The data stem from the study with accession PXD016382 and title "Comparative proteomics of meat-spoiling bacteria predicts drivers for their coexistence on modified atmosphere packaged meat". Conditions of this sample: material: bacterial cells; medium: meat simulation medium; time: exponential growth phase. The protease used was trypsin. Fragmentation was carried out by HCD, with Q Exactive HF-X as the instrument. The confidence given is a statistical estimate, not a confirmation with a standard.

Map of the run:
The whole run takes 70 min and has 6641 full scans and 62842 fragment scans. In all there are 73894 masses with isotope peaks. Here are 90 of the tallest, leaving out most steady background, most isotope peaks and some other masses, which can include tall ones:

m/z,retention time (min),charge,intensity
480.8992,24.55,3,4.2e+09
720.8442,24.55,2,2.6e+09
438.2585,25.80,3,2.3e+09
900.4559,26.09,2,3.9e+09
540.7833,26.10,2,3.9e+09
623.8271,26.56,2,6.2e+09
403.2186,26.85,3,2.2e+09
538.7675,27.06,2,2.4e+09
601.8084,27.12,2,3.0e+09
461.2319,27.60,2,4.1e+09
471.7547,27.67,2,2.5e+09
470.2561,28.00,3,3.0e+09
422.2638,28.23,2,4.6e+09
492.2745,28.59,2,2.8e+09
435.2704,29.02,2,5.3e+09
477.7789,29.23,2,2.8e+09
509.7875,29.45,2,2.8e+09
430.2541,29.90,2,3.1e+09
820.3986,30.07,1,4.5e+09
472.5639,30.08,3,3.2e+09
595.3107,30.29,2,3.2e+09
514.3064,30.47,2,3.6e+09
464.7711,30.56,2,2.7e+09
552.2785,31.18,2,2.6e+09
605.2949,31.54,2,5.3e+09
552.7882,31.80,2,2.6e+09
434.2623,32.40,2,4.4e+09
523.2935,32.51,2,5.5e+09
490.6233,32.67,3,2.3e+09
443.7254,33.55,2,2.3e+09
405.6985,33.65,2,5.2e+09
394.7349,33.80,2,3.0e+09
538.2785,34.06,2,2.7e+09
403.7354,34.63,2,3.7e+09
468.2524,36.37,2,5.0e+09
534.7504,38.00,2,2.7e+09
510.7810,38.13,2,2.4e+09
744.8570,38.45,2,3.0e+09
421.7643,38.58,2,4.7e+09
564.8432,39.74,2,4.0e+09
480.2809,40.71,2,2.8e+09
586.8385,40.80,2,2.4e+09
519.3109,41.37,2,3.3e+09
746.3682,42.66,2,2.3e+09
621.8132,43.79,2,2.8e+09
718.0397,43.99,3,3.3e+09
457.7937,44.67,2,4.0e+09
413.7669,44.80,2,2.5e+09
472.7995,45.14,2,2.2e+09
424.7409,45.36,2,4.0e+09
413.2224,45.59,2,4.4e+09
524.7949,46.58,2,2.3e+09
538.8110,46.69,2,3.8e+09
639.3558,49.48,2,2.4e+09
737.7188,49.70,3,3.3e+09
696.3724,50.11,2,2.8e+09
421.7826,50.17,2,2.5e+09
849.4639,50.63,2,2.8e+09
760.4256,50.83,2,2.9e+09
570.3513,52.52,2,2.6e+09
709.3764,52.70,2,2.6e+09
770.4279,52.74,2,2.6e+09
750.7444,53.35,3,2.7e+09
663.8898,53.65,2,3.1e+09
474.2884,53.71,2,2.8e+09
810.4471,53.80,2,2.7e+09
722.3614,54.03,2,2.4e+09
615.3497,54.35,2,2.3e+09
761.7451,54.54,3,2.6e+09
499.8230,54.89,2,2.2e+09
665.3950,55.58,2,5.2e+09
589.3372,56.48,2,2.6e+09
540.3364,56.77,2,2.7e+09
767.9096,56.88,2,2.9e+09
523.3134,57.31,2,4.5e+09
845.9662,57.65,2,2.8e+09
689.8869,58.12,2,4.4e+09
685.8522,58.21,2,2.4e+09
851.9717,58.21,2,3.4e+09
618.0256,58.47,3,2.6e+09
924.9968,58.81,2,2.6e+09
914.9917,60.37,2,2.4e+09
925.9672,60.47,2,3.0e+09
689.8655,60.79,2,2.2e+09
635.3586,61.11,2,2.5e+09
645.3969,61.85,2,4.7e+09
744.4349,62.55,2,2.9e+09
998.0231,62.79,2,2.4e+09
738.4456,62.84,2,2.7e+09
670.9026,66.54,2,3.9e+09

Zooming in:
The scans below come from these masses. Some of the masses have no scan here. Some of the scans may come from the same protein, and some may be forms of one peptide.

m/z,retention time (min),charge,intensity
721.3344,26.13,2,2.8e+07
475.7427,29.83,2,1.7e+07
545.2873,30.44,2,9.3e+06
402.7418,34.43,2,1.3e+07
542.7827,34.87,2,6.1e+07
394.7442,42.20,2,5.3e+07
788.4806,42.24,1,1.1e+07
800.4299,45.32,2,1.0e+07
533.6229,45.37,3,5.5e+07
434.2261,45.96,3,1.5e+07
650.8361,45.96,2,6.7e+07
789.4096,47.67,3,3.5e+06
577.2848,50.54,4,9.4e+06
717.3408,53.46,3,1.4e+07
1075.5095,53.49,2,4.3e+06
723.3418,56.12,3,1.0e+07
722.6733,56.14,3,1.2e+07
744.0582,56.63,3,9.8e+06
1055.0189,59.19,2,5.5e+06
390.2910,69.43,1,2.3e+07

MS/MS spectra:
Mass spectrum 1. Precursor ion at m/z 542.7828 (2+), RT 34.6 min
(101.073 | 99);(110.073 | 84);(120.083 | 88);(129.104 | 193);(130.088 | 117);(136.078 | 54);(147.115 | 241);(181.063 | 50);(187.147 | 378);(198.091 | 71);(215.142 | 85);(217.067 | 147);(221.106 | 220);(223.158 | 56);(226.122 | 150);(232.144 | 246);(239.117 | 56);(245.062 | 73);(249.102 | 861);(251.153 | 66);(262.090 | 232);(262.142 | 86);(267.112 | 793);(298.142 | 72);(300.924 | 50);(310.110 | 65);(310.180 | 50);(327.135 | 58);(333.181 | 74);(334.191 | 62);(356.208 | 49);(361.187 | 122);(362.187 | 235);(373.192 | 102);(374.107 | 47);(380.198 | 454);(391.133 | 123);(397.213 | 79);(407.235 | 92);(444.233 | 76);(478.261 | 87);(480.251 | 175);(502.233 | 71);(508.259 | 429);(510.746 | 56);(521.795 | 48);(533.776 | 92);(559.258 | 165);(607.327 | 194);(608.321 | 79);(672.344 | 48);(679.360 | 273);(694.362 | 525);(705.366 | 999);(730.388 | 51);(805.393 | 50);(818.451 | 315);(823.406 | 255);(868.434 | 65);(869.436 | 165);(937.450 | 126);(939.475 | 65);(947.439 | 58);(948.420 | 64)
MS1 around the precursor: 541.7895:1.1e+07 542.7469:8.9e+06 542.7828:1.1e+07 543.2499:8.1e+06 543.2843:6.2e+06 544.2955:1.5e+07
Peak annotations: y1 +K (147.115) | y2 +D (262.142) | y3 +A (333.181) | y4 +F (480.251) | y6 +PQ (705.366) | y7 +L (818.451) | y8++ +H (478.261) | b2 +EH (267.112) | b3 +L (380.198) | y1-H2O (129.104) | y1-NH3 (130.088) | b2-H2O (249.102) | b3-H2O (362.187) | a2 (239.117) | p-H2O++ (533.776) | int(HL-CO) (223.158) | int(PQ) (226.122) | int(HL) (251.153) | int(PQF) (373.192) | int(PQFA) (444.233) | int(PQFAD) (559.258) | imm(Q) (101.073) | imm(H) (110.073) | imm(F) (120.083)
Likeliest peptide: EHLPQFADK
Certainty: 99%
Probably co-isolated: M[+15.9949]NESVFEGR (2+), giving y2 (232.144) | b2 (262.090) | y3 (361.187) | b3 (391.133) | y4 (508.259) | y5 (607.327) | y6 (694.362) | y7 (823.406) | y8 (937.450)

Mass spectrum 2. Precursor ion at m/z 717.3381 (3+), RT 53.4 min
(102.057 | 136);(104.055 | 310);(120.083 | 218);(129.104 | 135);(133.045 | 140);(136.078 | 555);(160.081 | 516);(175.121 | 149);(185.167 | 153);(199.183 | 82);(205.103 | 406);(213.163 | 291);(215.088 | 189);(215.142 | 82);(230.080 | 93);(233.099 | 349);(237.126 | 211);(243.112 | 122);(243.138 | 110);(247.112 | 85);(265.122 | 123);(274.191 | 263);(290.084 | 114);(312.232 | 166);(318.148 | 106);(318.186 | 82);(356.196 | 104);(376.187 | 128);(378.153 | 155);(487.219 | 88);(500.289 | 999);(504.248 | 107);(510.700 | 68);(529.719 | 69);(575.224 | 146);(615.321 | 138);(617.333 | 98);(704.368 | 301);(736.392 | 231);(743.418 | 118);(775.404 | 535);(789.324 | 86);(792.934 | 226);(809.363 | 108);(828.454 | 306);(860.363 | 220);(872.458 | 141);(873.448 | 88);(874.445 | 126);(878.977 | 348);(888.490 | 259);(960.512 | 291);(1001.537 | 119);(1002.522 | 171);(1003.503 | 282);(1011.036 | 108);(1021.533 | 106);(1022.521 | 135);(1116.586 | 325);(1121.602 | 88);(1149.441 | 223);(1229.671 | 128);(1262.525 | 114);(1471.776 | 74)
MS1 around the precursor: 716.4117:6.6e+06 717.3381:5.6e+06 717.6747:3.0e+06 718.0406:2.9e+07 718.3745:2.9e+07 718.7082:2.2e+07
Peak annotations: y3 +NDK (376.187) | y4 +Q (504.248) | y5 +I (617.333) | y6 +S (704.368) | y7 +A (775.404) | y8 +I (888.490) | b8 (789.324) | b9 +A (860.363) | b10++ +C[+57.0215] (510.700) | b11 +E (1149.441) | b11++ (575.224) | b12 +L (1262.525) | y1-H2O (129.104) | y4-NH3 (487.219) | int(IQN) (356.196) | imm(E) (102.057) | imm(C(cam)) (133.045) | imm(Y) (136.078)
Likeliest peptide: GGTHYSDAAC[+57.0215]ELIASIQNDK
Certainty: 90%

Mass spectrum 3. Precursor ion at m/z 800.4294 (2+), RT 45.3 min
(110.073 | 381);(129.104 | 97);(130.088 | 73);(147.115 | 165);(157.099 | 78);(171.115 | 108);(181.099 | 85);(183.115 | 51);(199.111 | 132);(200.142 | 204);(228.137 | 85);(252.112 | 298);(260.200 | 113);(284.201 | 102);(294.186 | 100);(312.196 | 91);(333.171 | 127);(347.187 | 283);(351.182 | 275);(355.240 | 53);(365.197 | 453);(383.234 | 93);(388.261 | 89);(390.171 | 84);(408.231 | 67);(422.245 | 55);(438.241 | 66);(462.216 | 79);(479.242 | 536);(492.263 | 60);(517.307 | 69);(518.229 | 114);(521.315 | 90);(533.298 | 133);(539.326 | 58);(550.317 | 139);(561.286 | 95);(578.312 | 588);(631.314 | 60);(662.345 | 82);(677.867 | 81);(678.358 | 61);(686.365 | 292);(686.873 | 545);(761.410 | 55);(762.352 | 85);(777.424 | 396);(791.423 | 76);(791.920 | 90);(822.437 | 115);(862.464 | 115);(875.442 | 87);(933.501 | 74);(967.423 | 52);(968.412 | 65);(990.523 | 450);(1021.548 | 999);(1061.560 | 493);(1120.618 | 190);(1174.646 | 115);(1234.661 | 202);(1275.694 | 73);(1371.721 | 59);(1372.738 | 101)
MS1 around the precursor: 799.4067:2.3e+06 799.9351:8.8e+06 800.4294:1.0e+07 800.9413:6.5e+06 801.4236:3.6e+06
Peak annotations: y1 +K (147.115) | y2 +I (260.200) | y3 +Q (388.261) | y4 +E (517.307) | y6 +PY (777.424) | y8 +PF (1021.548) | y9 +V (1120.618) | y10 +N (1234.661) | y11 +H (1371.721) | y11++ (686.365) | b2 +NI (228.137) | b3 +H (365.197) | b4 +N (479.242) | b5 +V (578.312) | b7 +PF (822.437) | y1-H2O (129.104) | y1-NH3 (130.088) | b3-H2O (347.187) | b4-NH3 (462.216) | b5-NH3 (561.286) | a2 (200.142) | a5 (550.317) | p-NH3++ (791.423) | int(HN) (252.112) | int(HNV) (351.182) | int(PYE) (390.171) | int(PYEQ) (518.229) | int(PYEQI) (631.314) | int(PFPYEQ) (762.352) | imm(H) (110.073) | y11++ isotope (686.873) | p-NH3++ isotope (791.920)
Likeliest peptide: NIHNVPFPYEQIK isolated at M+1
Certainty: 99%

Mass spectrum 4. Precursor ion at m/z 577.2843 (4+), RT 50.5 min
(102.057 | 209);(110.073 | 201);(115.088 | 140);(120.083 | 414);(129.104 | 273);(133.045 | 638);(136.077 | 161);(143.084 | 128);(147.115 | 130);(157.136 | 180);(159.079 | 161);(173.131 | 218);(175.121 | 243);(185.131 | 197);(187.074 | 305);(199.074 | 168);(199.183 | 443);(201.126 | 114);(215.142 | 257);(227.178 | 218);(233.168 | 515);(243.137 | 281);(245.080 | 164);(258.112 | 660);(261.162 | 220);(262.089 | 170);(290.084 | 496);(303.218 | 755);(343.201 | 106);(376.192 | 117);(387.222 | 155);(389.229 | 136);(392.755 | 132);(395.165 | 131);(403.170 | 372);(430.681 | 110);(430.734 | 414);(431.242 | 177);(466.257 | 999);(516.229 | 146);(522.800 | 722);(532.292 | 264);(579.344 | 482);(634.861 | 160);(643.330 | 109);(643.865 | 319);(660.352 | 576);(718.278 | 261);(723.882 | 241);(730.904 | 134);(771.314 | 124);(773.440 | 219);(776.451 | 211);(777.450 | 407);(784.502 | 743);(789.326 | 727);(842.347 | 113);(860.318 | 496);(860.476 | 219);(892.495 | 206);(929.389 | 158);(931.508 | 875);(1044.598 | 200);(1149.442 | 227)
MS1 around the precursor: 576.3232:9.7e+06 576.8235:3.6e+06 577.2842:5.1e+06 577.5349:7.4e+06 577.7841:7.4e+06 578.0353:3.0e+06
Compared with scan 2, this peptide measures about 156.12 Da heavier. Shared peaks include that scan's b8 and b11. Shifted by that mass: scan 2's y3 to 532.292 (y4 here), y4 to 660.352 (y5 here), y5 to 773.440 (y6 here), y6 to 860.476 (y7 here), y7 to 931.508 (y8 here).
Peak annotations: y1 +R (175.121) | y2 +K (303.218) | y4 +ND (532.292) | y5 +Q (660.352) | y6 +I (773.440) | y6++ (387.222) | y7 +S (860.476) | y7++ (430.734) | y8 +A (931.508) | y8++ (466.257) | y9 +I (1044.598) | y9++ (522.800) | y10++ +L (579.344) | y11++ +E (643.865) | y12++ +C[+57.0215] (723.882) | b5 (516.229) | b8 +SDA (789.326) | b8++ (395.165) | b11 +AC[+57.0215]E (1149.442) | y5-NH3 (643.330) | y11-H2O++ (634.861) | b8-H2O (771.314) | b9-H2O (842.347) | int(AA-CO) (115.088) | int(AA) (143.084) | int(IA-CO) (157.136) | int(GT) (159.079) | int(SI-CO) (173.131) | int(IA) (185.131) | int(DA) (187.074) | int(LI-CO) (199.183) | int(SI) (201.126) | int(EL-CO) (215.142) | int(LI) (227.178) | int(EL) (243.137) | int(DAA) (258.112) | int(C[+57.0215]E-CO) (262.089) | int(C[+57.0215]E) (290.084) | int(C[+57.0215]EL) (403.170) | imm(E) (102.057) | imm(H) (110.073) | imm(C(cam)) (133.045) | imm(Y) (136.077)
Likeliest peptide: GGTHYSDAAC[+57.0215]ELIASIQNDKR
Certainty: 99%

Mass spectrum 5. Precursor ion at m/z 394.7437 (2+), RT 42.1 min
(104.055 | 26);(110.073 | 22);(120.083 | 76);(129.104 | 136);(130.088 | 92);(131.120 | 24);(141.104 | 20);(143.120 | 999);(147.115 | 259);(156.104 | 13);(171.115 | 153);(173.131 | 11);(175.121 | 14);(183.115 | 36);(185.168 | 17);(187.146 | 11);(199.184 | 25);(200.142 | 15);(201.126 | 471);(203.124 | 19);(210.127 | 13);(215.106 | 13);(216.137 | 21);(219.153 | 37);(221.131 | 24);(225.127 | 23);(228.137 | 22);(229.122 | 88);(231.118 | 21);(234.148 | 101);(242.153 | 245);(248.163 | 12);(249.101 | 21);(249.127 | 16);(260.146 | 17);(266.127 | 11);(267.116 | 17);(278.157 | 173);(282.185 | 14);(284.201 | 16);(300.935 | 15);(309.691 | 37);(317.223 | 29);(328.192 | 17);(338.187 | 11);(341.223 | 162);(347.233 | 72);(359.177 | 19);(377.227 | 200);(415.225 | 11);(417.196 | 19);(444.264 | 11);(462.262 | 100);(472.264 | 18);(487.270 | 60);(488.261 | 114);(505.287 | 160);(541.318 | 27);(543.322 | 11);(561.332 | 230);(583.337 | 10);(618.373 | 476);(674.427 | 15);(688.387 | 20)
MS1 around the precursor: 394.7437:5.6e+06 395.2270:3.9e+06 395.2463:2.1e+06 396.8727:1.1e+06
Peak annotations: y1 +K (147.115) | y2 +M (278.157) | y3 +V (377.227) | y4 +Q (505.287) | y5 +I (618.373) | y5++ (309.691) | b2 +GI (171.115) | b3 +I (284.201) | y1-H2O (129.104) | y1-NH3 (130.088) | y2-H2O (260.146) | y4-NH3 (488.261) | a2 (143.120) | int(QV-CO) (200.142) | int(VM-CO) (203.124) | int(QV) (228.137) | int(VM) (231.118) | int(IQ) (242.153) | int(IQV) (341.223) | int(QVM) (359.177) | int(IQVM) (472.264) | imm(M) (104.055)
Likeliest peptide: GIIQVMK
Certainty: 95%

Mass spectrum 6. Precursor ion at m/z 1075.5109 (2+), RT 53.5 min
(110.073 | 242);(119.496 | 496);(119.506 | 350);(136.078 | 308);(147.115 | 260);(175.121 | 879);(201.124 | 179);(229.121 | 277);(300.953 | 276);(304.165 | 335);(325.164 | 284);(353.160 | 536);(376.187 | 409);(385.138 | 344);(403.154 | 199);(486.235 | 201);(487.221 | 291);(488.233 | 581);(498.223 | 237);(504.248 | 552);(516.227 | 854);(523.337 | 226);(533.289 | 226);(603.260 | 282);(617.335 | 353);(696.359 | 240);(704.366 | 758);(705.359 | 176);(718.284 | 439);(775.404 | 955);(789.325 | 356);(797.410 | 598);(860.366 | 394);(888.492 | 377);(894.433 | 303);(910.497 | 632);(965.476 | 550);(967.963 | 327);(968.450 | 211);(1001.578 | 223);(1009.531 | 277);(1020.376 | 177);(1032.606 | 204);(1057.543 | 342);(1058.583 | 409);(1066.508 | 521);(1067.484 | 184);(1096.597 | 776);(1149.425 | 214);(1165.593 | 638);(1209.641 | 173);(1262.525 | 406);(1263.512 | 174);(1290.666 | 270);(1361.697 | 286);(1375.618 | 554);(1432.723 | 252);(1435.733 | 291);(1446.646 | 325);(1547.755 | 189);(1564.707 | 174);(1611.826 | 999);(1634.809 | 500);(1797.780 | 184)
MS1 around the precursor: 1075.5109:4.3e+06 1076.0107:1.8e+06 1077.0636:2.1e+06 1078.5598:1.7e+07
The same neutral mass as scan 2, at another charge and at about the same time. The peaks in common include scan 2's b9, b12, y3, y4, y5, y6, y7 and y8.
Peak annotations: y1 +K (147.115) | y3 +ND (376.187) | y4 +Q (504.248) | y5 +I (617.335) | y6 +S (704.366) | y7 +A (775.404) | y8 +I (888.492) | y9 +L (1001.578) | y11 +C[+57.0215]E (1290.666) | y12 +A (1361.697) | y13 +A (1432.723) | y14 +D (1547.755) | y15 +S (1634.809) | y17++ +HY (967.963) | b4 (353.160) | b5 +Y (516.227) | b6 +S (603.260) | b7 +D (718.284) | b8 +A (789.325) | b9 +A (860.366) | b12 +C[+57.0215]EL (1262.525) | b13 +I (1375.618) | b14 +A (1446.646) | y4-H2O (486.235) | y4-NH3 (487.221) | b5-H2O (498.223) | a4 (325.164) | a5 (488.233) | p-H2O++ (1066.508) | int(SI) (201.124) | imm(H) (110.073) | imm(Y) (136.078)
Likeliest peptide: GGTHYSDAAC[+57.0215]ELIASIQNDK
Certainty: 99%

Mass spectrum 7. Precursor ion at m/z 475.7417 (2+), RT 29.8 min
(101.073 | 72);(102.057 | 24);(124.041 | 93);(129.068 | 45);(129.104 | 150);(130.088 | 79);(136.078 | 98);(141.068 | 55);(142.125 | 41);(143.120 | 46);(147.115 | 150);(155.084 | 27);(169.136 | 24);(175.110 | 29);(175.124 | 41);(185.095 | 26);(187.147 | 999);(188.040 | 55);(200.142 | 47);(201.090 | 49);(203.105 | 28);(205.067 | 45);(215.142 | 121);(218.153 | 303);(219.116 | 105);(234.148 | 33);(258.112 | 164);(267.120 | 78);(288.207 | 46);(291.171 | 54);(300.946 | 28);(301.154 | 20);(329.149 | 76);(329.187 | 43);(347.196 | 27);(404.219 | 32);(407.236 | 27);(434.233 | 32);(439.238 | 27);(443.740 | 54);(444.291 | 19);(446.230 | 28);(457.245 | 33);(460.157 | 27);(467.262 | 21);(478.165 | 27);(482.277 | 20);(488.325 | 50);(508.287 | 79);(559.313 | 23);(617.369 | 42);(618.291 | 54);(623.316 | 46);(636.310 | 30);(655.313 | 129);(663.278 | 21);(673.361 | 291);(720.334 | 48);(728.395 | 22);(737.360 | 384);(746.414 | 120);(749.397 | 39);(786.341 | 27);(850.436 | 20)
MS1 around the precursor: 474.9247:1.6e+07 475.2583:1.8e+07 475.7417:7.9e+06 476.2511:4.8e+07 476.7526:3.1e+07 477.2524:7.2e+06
Peak annotations: y2 +IR (288.207) | y4 +TV (488.325) | y5 +E (617.369) | y6 +E (746.414) | b2 +GM[+15.9949] (205.067) | b6 (663.278) | b2-CH4SO (141.068) | p-CH4SO++ (443.740) | imm(E) (102.057)
Likeliest peptide: GM[+15.9949]EETVIR
Certainty: 90%
Probably co-isolated: TINDTM[+15.9949]LK (2+), giving y1 (147.115) | b2 (215.142) | b3 (329.187) | y3 (407.236) | y4 (508.287) | y5 (623.316) | y6 (737.360)

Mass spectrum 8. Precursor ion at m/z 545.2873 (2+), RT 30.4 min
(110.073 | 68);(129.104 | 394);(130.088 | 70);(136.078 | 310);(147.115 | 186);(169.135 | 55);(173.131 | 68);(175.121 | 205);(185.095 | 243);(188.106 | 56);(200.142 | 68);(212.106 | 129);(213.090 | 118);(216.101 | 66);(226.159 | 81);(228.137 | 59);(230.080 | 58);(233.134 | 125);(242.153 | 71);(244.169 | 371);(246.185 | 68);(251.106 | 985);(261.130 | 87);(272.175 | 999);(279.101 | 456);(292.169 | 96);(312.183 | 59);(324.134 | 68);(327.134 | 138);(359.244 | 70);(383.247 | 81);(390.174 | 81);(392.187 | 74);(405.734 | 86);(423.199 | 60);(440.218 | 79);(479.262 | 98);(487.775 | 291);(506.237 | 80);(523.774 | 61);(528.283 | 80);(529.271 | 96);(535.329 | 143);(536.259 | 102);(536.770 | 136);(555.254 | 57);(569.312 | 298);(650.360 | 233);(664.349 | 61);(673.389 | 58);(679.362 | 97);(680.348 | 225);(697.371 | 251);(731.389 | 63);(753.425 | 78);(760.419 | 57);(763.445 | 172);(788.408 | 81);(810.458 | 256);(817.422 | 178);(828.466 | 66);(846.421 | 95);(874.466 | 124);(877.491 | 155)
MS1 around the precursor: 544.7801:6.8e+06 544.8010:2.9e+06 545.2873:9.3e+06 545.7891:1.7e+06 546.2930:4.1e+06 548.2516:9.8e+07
Peak annotations: y1 +K (147.115) | y2 +P (244.169) | y4 +YK (535.329) | y5 +D (650.360) | y6 +L (763.445) | y7 +N (877.491) | y8++ +P (487.775) | b2 +DP (213.090) | b3 +N (327.134) | b4 +L (440.218) | b5 +D (555.254) | y1-H2O (129.104) | y1-NH3 (130.088) | y2-H2O (226.159) | y8-NH3++ (479.262) | a2 (185.095) | imm(Y) (136.078)
Likeliest peptide: DPNLDYKPK
Certainty: 90%
Probably co-isolated: DYLQGEHVK (2+), giving y2 (246.185) | b2 (279.101) | y3 (383.247) | b3 (392.187) | y5 (569.312) | y6 (697.371) | y7 (810.458)

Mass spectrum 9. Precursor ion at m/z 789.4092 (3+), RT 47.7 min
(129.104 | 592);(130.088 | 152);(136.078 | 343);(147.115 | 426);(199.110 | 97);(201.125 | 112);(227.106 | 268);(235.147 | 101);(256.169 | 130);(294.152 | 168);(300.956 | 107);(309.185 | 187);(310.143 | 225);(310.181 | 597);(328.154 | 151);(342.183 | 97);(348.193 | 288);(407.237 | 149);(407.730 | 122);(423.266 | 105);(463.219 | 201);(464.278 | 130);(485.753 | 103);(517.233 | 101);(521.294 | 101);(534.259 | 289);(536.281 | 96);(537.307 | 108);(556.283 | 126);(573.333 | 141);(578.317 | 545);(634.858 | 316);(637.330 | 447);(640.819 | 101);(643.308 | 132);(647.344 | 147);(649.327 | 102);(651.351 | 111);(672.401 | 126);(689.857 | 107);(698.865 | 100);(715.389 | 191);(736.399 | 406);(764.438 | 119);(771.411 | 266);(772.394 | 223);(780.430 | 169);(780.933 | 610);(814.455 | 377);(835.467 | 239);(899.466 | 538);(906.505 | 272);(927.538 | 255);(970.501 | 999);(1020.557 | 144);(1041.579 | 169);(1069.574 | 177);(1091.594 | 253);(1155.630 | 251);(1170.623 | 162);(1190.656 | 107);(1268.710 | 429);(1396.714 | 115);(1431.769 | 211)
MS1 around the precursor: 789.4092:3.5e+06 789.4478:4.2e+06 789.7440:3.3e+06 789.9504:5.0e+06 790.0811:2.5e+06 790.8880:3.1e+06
Peak annotations: y1 +K (147.115) | y2 +M[+15.9949] (294.152) | y3 +L (407.237) | y4 +E (536.281) | y5 +T (637.330) | y6 +V (736.399) | y7 +Y (899.466) | y9 +VA (1069.574) | y10 +T (1170.623) | b8 (970.501) | b8++ (485.753) | b11++ +PET (649.327) | b12 +V (1396.714) | b12++ (698.865) | y1-H2O (129.104) | y1-NH3 (130.088) | y5-CH4SO (573.333) | y6-CH4SO (672.401) | y7-CH4SO (835.467) | y8-CH4SO (906.505) | b12-H2O++ (689.857) | int(PET-H2O) (310.143) | int(PET) (328.154) | imm(Y) (136.078)
Likeliest peptide: IKDIEENQPETVAYVTELM[+15.9949]K
Certainty: 99%
Probably co-isolated: RDVSASVVLNNLYK (2+), giving y2 (310.181) | y3 (423.266) | y4 (537.307) | y5 (651.351) | y6 (764.438) | b8 (814.455) | b9 (927.538) | b10 (1041.579) | b11 (1155.630) | b12 (1268.710) | b13 (1431.769)

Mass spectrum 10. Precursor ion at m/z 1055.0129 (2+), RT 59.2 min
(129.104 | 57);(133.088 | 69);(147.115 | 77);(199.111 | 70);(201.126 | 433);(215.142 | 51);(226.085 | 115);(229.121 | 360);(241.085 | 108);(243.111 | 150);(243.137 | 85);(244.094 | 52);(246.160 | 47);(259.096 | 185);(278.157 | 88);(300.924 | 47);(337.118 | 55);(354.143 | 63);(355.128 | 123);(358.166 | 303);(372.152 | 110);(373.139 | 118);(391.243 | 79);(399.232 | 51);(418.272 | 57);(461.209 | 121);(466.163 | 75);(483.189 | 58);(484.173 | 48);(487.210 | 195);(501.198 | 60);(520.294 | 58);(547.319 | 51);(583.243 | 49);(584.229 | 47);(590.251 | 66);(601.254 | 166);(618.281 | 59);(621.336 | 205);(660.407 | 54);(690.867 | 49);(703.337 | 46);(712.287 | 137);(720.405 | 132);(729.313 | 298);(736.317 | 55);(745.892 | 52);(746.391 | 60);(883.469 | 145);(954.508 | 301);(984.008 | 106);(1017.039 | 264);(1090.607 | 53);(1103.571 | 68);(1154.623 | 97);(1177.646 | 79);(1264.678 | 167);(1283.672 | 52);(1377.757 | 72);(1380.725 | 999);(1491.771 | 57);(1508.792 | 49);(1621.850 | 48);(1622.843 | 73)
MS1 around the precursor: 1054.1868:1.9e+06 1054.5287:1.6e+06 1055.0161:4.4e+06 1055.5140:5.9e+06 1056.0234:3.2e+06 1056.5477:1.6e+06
Peak annotations: y1 +K (147.115) | y2 +M (278.157) | y3 +L (391.243) | y5 +TE (621.336) | y6 +V (720.405) | y7 +Y (883.469) | y8 +A (954.508) | y10 +TV (1154.623) | y11 +E (1283.672) | y12 +P (1380.725) | y12++ (690.867) | y13 +Q (1508.792) | y14 +N (1622.843) | b2 +DI (229.121) | b3 +E (358.166) | b4 +E (487.210) | b5 +N (601.254) | b6 +Q (729.313) | y1-H2O (129.104) | y13-NH3 (1491.771) | y13-H2O++ (745.892) | b5-H2O (583.243) | b5-NH3 (584.229) | b6-NH3 (712.287) | a2 (201.126) | int(IE-CO) (215.142) | int(EN-H2O) (226.085) | int(EE-H2O) (241.085) | int(NQ) (243.111) | int(IE) (243.137) | int(EN) (244.094) | int(EE) (259.096) | int(EEN-H2O) (355.128) | int(EEN) (373.139) | int(EENQ) (501.198) | y13-H2O++ isotope (746.391)
Likeliest peptide: DIEENQPETVAYVTELMK
Certainty: 90%
Probably co-isolated: AAPTFDELSSSTEILETGIK (2+), giving y4 (418.272) | y5 (547.319) | y10 (1090.607) | y11 (1177.646) | y12 (1264.678) | y13 (1377.757)

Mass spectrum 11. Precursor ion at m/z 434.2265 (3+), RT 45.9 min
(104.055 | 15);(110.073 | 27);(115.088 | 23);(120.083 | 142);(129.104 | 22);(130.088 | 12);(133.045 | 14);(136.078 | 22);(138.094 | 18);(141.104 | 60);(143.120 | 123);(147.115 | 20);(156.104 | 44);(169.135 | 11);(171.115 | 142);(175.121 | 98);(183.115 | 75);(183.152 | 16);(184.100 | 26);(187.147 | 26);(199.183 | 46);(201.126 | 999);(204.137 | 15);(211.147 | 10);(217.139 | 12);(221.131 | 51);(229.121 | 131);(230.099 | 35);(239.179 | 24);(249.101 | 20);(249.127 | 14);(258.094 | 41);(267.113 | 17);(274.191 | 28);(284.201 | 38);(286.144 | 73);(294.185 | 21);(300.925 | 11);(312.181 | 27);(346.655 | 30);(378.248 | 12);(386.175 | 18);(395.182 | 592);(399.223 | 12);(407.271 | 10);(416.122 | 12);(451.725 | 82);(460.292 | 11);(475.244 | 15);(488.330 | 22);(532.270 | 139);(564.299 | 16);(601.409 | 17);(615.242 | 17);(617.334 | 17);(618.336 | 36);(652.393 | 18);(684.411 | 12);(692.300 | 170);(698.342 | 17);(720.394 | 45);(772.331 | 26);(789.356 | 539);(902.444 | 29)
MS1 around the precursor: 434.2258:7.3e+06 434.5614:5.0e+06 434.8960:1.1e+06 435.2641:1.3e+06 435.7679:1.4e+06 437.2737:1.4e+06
Peak annotations: y1 +R (175.121) | y2 +H (312.181) | y3 +Y (475.244) | y4 +G (532.270) | y5 +C[+57.0215] (692.300) | y5++ (346.655) | y6 +P (789.356) | y6++ (395.182) | y7 +L (902.444) | y7++ (451.725) | b2 +DL (229.121) | b3 +G (286.144) | y6-NH3 (772.331) | a2 (201.126) | int(LG-CO) (143.120) | int(LG) (171.115) | int(LP-CO) (183.152) | int(LP) (211.147) | int(PC[+57.0215]-CO) (230.099) | int(PC[+57.0215]) (258.094) | int(LGL) (284.201) | int(PC[+57.0215]GYH) (615.242) | imm(H) (110.073) | imm(C(cam)) (133.045) | imm(Y) (136.078)
Likeliest peptide: DLGLLPC[+57.0215]GYHR
Certainty: 99%

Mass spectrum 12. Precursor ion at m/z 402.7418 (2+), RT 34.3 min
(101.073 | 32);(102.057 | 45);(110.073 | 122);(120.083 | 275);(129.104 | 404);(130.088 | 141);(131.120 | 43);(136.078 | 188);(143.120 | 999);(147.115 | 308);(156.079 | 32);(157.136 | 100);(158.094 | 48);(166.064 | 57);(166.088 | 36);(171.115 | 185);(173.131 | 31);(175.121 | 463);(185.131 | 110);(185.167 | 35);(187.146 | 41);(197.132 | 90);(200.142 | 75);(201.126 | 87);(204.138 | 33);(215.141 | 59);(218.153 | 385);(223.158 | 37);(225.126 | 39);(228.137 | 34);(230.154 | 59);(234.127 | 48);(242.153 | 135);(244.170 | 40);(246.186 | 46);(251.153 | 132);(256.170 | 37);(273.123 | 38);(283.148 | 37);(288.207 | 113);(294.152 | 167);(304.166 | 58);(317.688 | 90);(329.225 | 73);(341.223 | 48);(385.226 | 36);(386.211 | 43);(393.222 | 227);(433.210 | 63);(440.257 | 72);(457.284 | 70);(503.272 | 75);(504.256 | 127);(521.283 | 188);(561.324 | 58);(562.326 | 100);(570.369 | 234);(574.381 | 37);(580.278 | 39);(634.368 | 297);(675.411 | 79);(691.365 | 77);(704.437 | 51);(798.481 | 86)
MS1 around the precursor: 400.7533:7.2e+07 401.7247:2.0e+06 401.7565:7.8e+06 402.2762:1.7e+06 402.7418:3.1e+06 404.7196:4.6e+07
Relative to scan 5, the neutral mass is about 16.00 Da heavier. Shared peaks include that scan's b2 and y1. Shifted by that mass, divided by the ion's charge: scan 5's y2 to 294.152, y3 to 393.222, y4 to 521.283, y5 to 634.368, y5++ to 317.688.
Peak annotations: y1 +K (147.115) | y2 +M[+15.9949] (294.152) | y3 +V (393.222) | y4 +Q (521.283) | y5 +I (634.368) | y5++ (317.688) | b2 +GI (171.115) | y1-H2O (129.104) | y1-NH3 (130.088) | y2-CH4SO (230.154) | y3-CH4SO (329.225) | y4-CH4SO (457.284) | y4-H2O (503.272) | y4-NH3 (504.256) | y5-CH4SO (570.369) | a2 (143.120) | int(IQV) (341.223) | imm(Q) (101.073)
Likeliest peptide: GIIQVM[+15.9949]K
Certainty: 99%

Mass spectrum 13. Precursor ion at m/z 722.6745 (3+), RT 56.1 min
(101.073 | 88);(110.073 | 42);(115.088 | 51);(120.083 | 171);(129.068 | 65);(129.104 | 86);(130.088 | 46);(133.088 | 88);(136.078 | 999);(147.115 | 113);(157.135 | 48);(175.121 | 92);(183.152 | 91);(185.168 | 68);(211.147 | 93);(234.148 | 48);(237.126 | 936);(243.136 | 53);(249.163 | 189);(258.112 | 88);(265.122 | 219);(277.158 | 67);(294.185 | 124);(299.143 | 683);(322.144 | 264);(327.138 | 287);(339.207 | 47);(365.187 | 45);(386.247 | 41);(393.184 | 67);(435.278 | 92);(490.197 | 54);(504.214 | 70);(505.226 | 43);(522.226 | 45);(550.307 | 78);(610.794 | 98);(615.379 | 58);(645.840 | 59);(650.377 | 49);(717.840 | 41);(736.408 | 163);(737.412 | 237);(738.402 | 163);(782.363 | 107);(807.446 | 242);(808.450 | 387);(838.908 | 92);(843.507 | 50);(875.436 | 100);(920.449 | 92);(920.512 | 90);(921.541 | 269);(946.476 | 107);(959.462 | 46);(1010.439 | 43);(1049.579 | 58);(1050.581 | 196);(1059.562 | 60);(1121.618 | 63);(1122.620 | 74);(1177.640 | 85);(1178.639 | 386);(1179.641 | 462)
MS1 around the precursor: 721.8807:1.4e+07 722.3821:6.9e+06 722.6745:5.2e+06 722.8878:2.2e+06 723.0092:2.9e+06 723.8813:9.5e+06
Peak annotations: y1 +K (147.115) | y2 +F (294.185) | y7 (875.436) | y8 +A (946.476) | y9 +L (1059.562) | y12++ +DEM (717.840) | y13++ +E (782.363) | y14++ +I (838.908) | b2 +YY (327.138) | y1-H2O (129.104) | y1-NH3 (130.088) | y2-NH3 (277.158) | a2 (299.143) | imm(H) (110.073) | imm(F) (120.083) | imm(Y) (136.078)
Likeliest peptide: YYYIEDEMLAHSVEEFK
Certainty: 99%

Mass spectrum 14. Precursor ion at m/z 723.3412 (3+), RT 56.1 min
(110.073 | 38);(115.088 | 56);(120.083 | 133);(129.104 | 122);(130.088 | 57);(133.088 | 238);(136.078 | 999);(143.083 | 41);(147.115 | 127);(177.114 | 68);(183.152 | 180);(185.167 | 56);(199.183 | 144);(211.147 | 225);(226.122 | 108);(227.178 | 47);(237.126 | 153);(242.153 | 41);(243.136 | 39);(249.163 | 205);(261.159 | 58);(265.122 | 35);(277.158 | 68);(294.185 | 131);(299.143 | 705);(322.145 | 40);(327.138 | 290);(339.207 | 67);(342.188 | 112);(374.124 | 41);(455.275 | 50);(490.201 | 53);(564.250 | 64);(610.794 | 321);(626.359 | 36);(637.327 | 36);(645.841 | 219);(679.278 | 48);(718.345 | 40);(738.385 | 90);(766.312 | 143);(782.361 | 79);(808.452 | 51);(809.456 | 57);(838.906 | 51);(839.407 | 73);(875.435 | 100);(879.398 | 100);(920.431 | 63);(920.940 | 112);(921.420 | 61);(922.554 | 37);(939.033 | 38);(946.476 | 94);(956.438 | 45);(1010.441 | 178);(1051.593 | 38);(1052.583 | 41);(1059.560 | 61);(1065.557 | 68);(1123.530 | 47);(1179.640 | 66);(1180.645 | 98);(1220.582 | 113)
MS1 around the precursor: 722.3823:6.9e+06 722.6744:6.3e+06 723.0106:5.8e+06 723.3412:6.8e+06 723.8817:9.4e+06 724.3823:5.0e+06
Peak annotations: y1 +K (147.115) | y2 +F (294.185) | y6 (738.385) | y7 +H (875.435) | y8 +A (946.476) | y9 +L (1059.560) | y13++ (782.361) | y14++ +I (838.906) | y15++ +Y (920.431) | b2 +YY (327.138) | b3 +Y (490.201) | b16++ (1010.441) | y1-H2O (129.104) | y1-NH3 (130.088) | y2-NH3 (277.158) | a2 (299.143) | int(IE) (243.136) | int(EDE) (374.124) | imm(H) (110.073) | imm(F) (120.083) | imm(Y) (136.078) | y14++ isotope (839.407) | y15++ isotope (920.940)
Likeliest peptide: YYYIEDEMLAHSVEEFK isolated at M+2
Certainty: 99%

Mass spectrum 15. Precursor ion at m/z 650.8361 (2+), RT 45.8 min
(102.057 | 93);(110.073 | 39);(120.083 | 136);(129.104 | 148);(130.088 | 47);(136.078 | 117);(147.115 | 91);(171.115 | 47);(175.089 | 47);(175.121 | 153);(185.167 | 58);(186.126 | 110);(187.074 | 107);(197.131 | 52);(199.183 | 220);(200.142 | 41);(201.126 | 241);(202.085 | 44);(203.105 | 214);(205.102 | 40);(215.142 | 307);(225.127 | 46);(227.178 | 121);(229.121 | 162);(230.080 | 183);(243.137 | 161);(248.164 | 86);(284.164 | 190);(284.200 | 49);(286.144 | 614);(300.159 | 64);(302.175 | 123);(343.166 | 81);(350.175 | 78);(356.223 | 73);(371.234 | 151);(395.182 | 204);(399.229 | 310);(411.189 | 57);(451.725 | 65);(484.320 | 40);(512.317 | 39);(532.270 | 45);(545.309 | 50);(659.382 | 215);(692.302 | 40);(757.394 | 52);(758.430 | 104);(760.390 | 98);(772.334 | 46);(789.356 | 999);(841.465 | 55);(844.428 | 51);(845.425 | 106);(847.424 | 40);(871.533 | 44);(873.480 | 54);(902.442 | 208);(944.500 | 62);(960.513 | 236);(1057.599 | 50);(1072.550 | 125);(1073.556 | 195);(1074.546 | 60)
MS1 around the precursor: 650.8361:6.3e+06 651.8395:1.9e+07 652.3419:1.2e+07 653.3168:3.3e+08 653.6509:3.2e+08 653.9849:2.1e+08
The same neutral mass as scan 11, at another charge and at about the same time. Shared peaks include scan 11's b3, y1, y4, y5, y6, y6++, y7 and y7++.
Peak annotations: y1 +R (175.121) | y4 +GYH (532.270) | y5 +C[+57.0215] (692.302) | y6 +P (789.356) | y6++ (395.182) | y7 +L (902.442) | y7++ (451.725) | y9 +GL (1072.550) | b2 +DL (229.121) | b3 +G (286.144) | b4 +L (399.229) | b5 +L (512.317) | y6-NH3 (772.334) | a2 (201.126) | a4 (371.234) | a5 (484.320) | int(LG) (171.115) | int(LL-CO) (199.183) | int(LL) (227.178) | int(LGL) (284.200) | imm(H) (110.073) | imm(Y) (136.078)
Likeliest peptide: DLGLLPC[+57.0215]GYHR
Certainty: 99%
Probably co-isolated: ELGEIVPSGAISK (2+), giving y1 (147.115) | b2 (243.137) | b3 (300.159) | y7 (659.382) | y9 (871.533) | y11 (1057.599)

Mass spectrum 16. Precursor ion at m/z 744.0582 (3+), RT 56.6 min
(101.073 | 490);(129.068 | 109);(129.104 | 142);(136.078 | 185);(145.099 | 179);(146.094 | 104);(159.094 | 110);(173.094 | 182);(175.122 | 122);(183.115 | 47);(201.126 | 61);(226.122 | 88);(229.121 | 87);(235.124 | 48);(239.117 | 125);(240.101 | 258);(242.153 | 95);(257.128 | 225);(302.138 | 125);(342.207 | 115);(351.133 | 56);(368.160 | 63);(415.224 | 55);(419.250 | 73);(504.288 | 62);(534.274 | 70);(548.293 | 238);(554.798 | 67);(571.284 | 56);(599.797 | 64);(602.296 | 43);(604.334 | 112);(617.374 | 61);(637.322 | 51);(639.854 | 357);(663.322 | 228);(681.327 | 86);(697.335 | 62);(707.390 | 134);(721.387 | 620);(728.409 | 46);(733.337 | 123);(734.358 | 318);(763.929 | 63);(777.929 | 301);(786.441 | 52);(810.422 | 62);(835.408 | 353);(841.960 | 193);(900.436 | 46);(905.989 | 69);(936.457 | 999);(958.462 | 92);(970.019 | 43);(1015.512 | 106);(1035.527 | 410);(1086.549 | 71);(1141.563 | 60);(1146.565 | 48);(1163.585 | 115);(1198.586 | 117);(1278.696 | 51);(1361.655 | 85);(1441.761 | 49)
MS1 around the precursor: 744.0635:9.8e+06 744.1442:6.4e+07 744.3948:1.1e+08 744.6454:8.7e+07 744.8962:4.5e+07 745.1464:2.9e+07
Peak annotations: y10 (1141.563) | y10++ (571.284) | y11 +G (1198.586) | y11++ (599.797) | y12 +Y (1361.655) | y12++ (681.327) | b2 +TA (173.094) | b3 +E (302.138) | b4 +L (415.224) | y1-H2O (129.104) | y7-H2O (810.422) | a2 (145.099) | imm(Y) (136.078)
Likeliest peptide: TAELIDLIYGPESNTESHLK
Certainty: 90%

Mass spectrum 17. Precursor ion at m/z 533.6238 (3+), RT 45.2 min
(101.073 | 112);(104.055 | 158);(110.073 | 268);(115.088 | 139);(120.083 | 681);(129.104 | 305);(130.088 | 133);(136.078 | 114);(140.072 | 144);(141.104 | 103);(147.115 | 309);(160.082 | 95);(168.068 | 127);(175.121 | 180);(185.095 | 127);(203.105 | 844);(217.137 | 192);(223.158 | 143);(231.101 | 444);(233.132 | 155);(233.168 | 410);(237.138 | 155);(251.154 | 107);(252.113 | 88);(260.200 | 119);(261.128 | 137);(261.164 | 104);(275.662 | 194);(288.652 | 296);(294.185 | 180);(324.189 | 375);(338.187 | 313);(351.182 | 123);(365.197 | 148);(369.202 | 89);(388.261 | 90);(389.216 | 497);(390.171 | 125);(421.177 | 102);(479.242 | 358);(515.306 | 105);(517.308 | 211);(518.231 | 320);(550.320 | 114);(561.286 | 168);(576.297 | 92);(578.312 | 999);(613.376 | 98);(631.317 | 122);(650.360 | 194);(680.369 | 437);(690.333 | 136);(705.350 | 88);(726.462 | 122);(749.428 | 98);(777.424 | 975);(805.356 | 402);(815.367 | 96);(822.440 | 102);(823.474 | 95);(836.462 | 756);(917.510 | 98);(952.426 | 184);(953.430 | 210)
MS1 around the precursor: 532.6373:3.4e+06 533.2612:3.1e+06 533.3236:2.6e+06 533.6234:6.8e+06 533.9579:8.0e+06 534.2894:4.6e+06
Peak annotations: y1 +K (147.115) | y2 +I (260.200) | y3 +Q (388.261) | y4 +E (517.308) | y5 +Y (680.369) | y6 +P (777.424) | y6++ (389.216) | b3 +NIH (365.197) | b4 +N (479.242) | b5 +V (578.312) | b6++ +P (338.187) | b7 +F (822.440) | y1-H2O (129.104) | y1-NH3 (130.088) | b5-NH3 (561.286) | a5 (550.320) | int(HNV) (351.182) | int(PYE) (390.171) | int(YEQ) (421.177) | int(PYEQ) (518.231) | int(PYEQI) (631.317) | imm(Q) (101.073) | imm(H) (110.073) | imm(F) (120.083) | imm(Y) (136.078)
Likeliest peptide: NIHNVPFPYEQIK
Certainty: 99%

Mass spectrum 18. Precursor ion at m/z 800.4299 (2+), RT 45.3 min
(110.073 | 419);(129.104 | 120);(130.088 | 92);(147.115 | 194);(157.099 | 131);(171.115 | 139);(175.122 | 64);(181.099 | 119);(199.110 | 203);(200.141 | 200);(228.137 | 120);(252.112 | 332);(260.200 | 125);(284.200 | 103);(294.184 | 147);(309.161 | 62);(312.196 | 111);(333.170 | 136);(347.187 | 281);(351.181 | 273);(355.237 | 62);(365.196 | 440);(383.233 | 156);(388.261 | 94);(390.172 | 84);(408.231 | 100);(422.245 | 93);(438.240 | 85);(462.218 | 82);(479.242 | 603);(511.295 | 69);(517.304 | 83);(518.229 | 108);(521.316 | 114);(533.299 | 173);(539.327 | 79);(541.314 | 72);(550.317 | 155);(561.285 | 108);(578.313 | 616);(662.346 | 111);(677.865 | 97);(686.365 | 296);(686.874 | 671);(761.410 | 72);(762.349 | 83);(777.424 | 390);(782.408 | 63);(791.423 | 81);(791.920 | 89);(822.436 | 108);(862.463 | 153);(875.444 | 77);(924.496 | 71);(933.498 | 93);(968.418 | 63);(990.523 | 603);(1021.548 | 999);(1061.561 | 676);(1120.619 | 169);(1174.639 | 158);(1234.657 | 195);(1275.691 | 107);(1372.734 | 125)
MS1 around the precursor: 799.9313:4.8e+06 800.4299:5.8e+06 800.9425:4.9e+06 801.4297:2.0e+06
Peak annotations: y1 +K (147.115) | y2 +I (260.200) | y3 +Q (388.261) | y4 +E (517.304) | y6 +PY (777.424) | y7 +F (924.496) | y8 +P (1021.548) | y9 +V (1120.619) | y10 +N (1234.657) | y11++ +H (686.365) | b2 +NI (228.137) | b3 +H (365.196) | b4 +N (479.242) | b5 +V (578.313) | b7 +PF (822.436) | y1-H2O (129.104) | y1-NH3 (130.088) | b3-H2O (347.187) | b4-NH3 (462.218) | b5-NH3 (561.285) | a2 (200.141) | a5 (550.317) | p-NH3++ (791.423) | int(HN) (252.112) | int(HNV) (351.181) | int(PYE) (390.172) | int(PYEQ) (518.229) | imm(H) (110.073) | p-NH3++ isotope (791.920)
Likeliest peptide: NIHNVPFPYEQIK isolated at M+1
Certainty: 99%

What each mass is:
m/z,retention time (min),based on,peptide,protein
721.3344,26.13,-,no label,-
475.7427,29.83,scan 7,GM[+15.9949]EETVIR,6-phospho-beta-glucosidase (A0AAW9JV47)
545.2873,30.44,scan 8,DPNLDYKPK,6-phospho-beta-glucosidase (A0AAW9JV47)
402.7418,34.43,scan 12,GIIQVM[+15.9949]K,6-phospho-beta-glucosidase (A0AAW9JV47)
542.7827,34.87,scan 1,EHLPQFADK,6-phospho-beta-glucosidase (A0AAW9JV47)
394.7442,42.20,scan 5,GIIQVMK,6-phospho-beta-glucosidase (A0AAW9JV47)
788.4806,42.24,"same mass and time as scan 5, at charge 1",GIIQVMK,6-phospho-beta-glucosidase (A0AAW9JV47)
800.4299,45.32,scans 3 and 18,NIHNVPFPYEQIK isolated at M+1,6-phospho-beta-glucosidase (A0AAW9JV47)
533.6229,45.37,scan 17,NIHNVPFPYEQIK,6-phospho-beta-glucosidase (A0AAW9JV47)
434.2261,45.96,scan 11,DLGLLPC[+57.0215]GYHR,6-phospho-beta-glucosidase (A0AAW9JV47)
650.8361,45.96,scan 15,DLGLLPC[+57.0215]GYHR,6-phospho-beta-glucosidase (A0AAW9JV47)
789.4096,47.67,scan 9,IKDIEENQPETVAYVTELM[+15.9949]K,6-phospho-beta-glucosidase (A0AAW9JV47)
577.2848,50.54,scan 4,GGTHYSDAAC[+57.0215]ELIASIQNDKR,6-phospho-beta-glucosidase (A0AAW9JV47)
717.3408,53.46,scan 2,GGTHYSDAAC[+57.0215]ELIASIQNDK,6-phospho-beta-glucosidase (A0AAW9JV47)
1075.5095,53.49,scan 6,GGTHYSDAAC[+57.0215]ELIASIQNDK,6-phospho-beta-glucosidase (A0AAW9JV47)
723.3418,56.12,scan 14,YYYIEDEMLAHSVEEFK isolated at M+2,6-phospho-beta-glucosidase (A0AAW9JV47)
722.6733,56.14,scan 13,YYYIEDEMLAHSVEEFK,6-phospho-beta-glucosidase (A0AAW9JV47)
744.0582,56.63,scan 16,TAELIDLIYGPESNTESHLK,6-phospho-beta-glucosidase (A0AAW9JV47)
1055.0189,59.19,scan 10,DIEENQPETVAYVTELMK,6-phospho-beta-glucosidase (A0AAW9JV47)
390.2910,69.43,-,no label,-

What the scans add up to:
- Scans 1, 2, 3, 4, 5, 6, 7, 8, 9, 10, 11, 12, 13, 14, 15, 16, 17 and 18: 12 peptides of 6-phospho-beta-glucosidase (RAK27_10785, A0AAW9JV47). These scans cover residues 218-278, 300-308, 314-334, 381-395 and 434-462 of its 464 residues.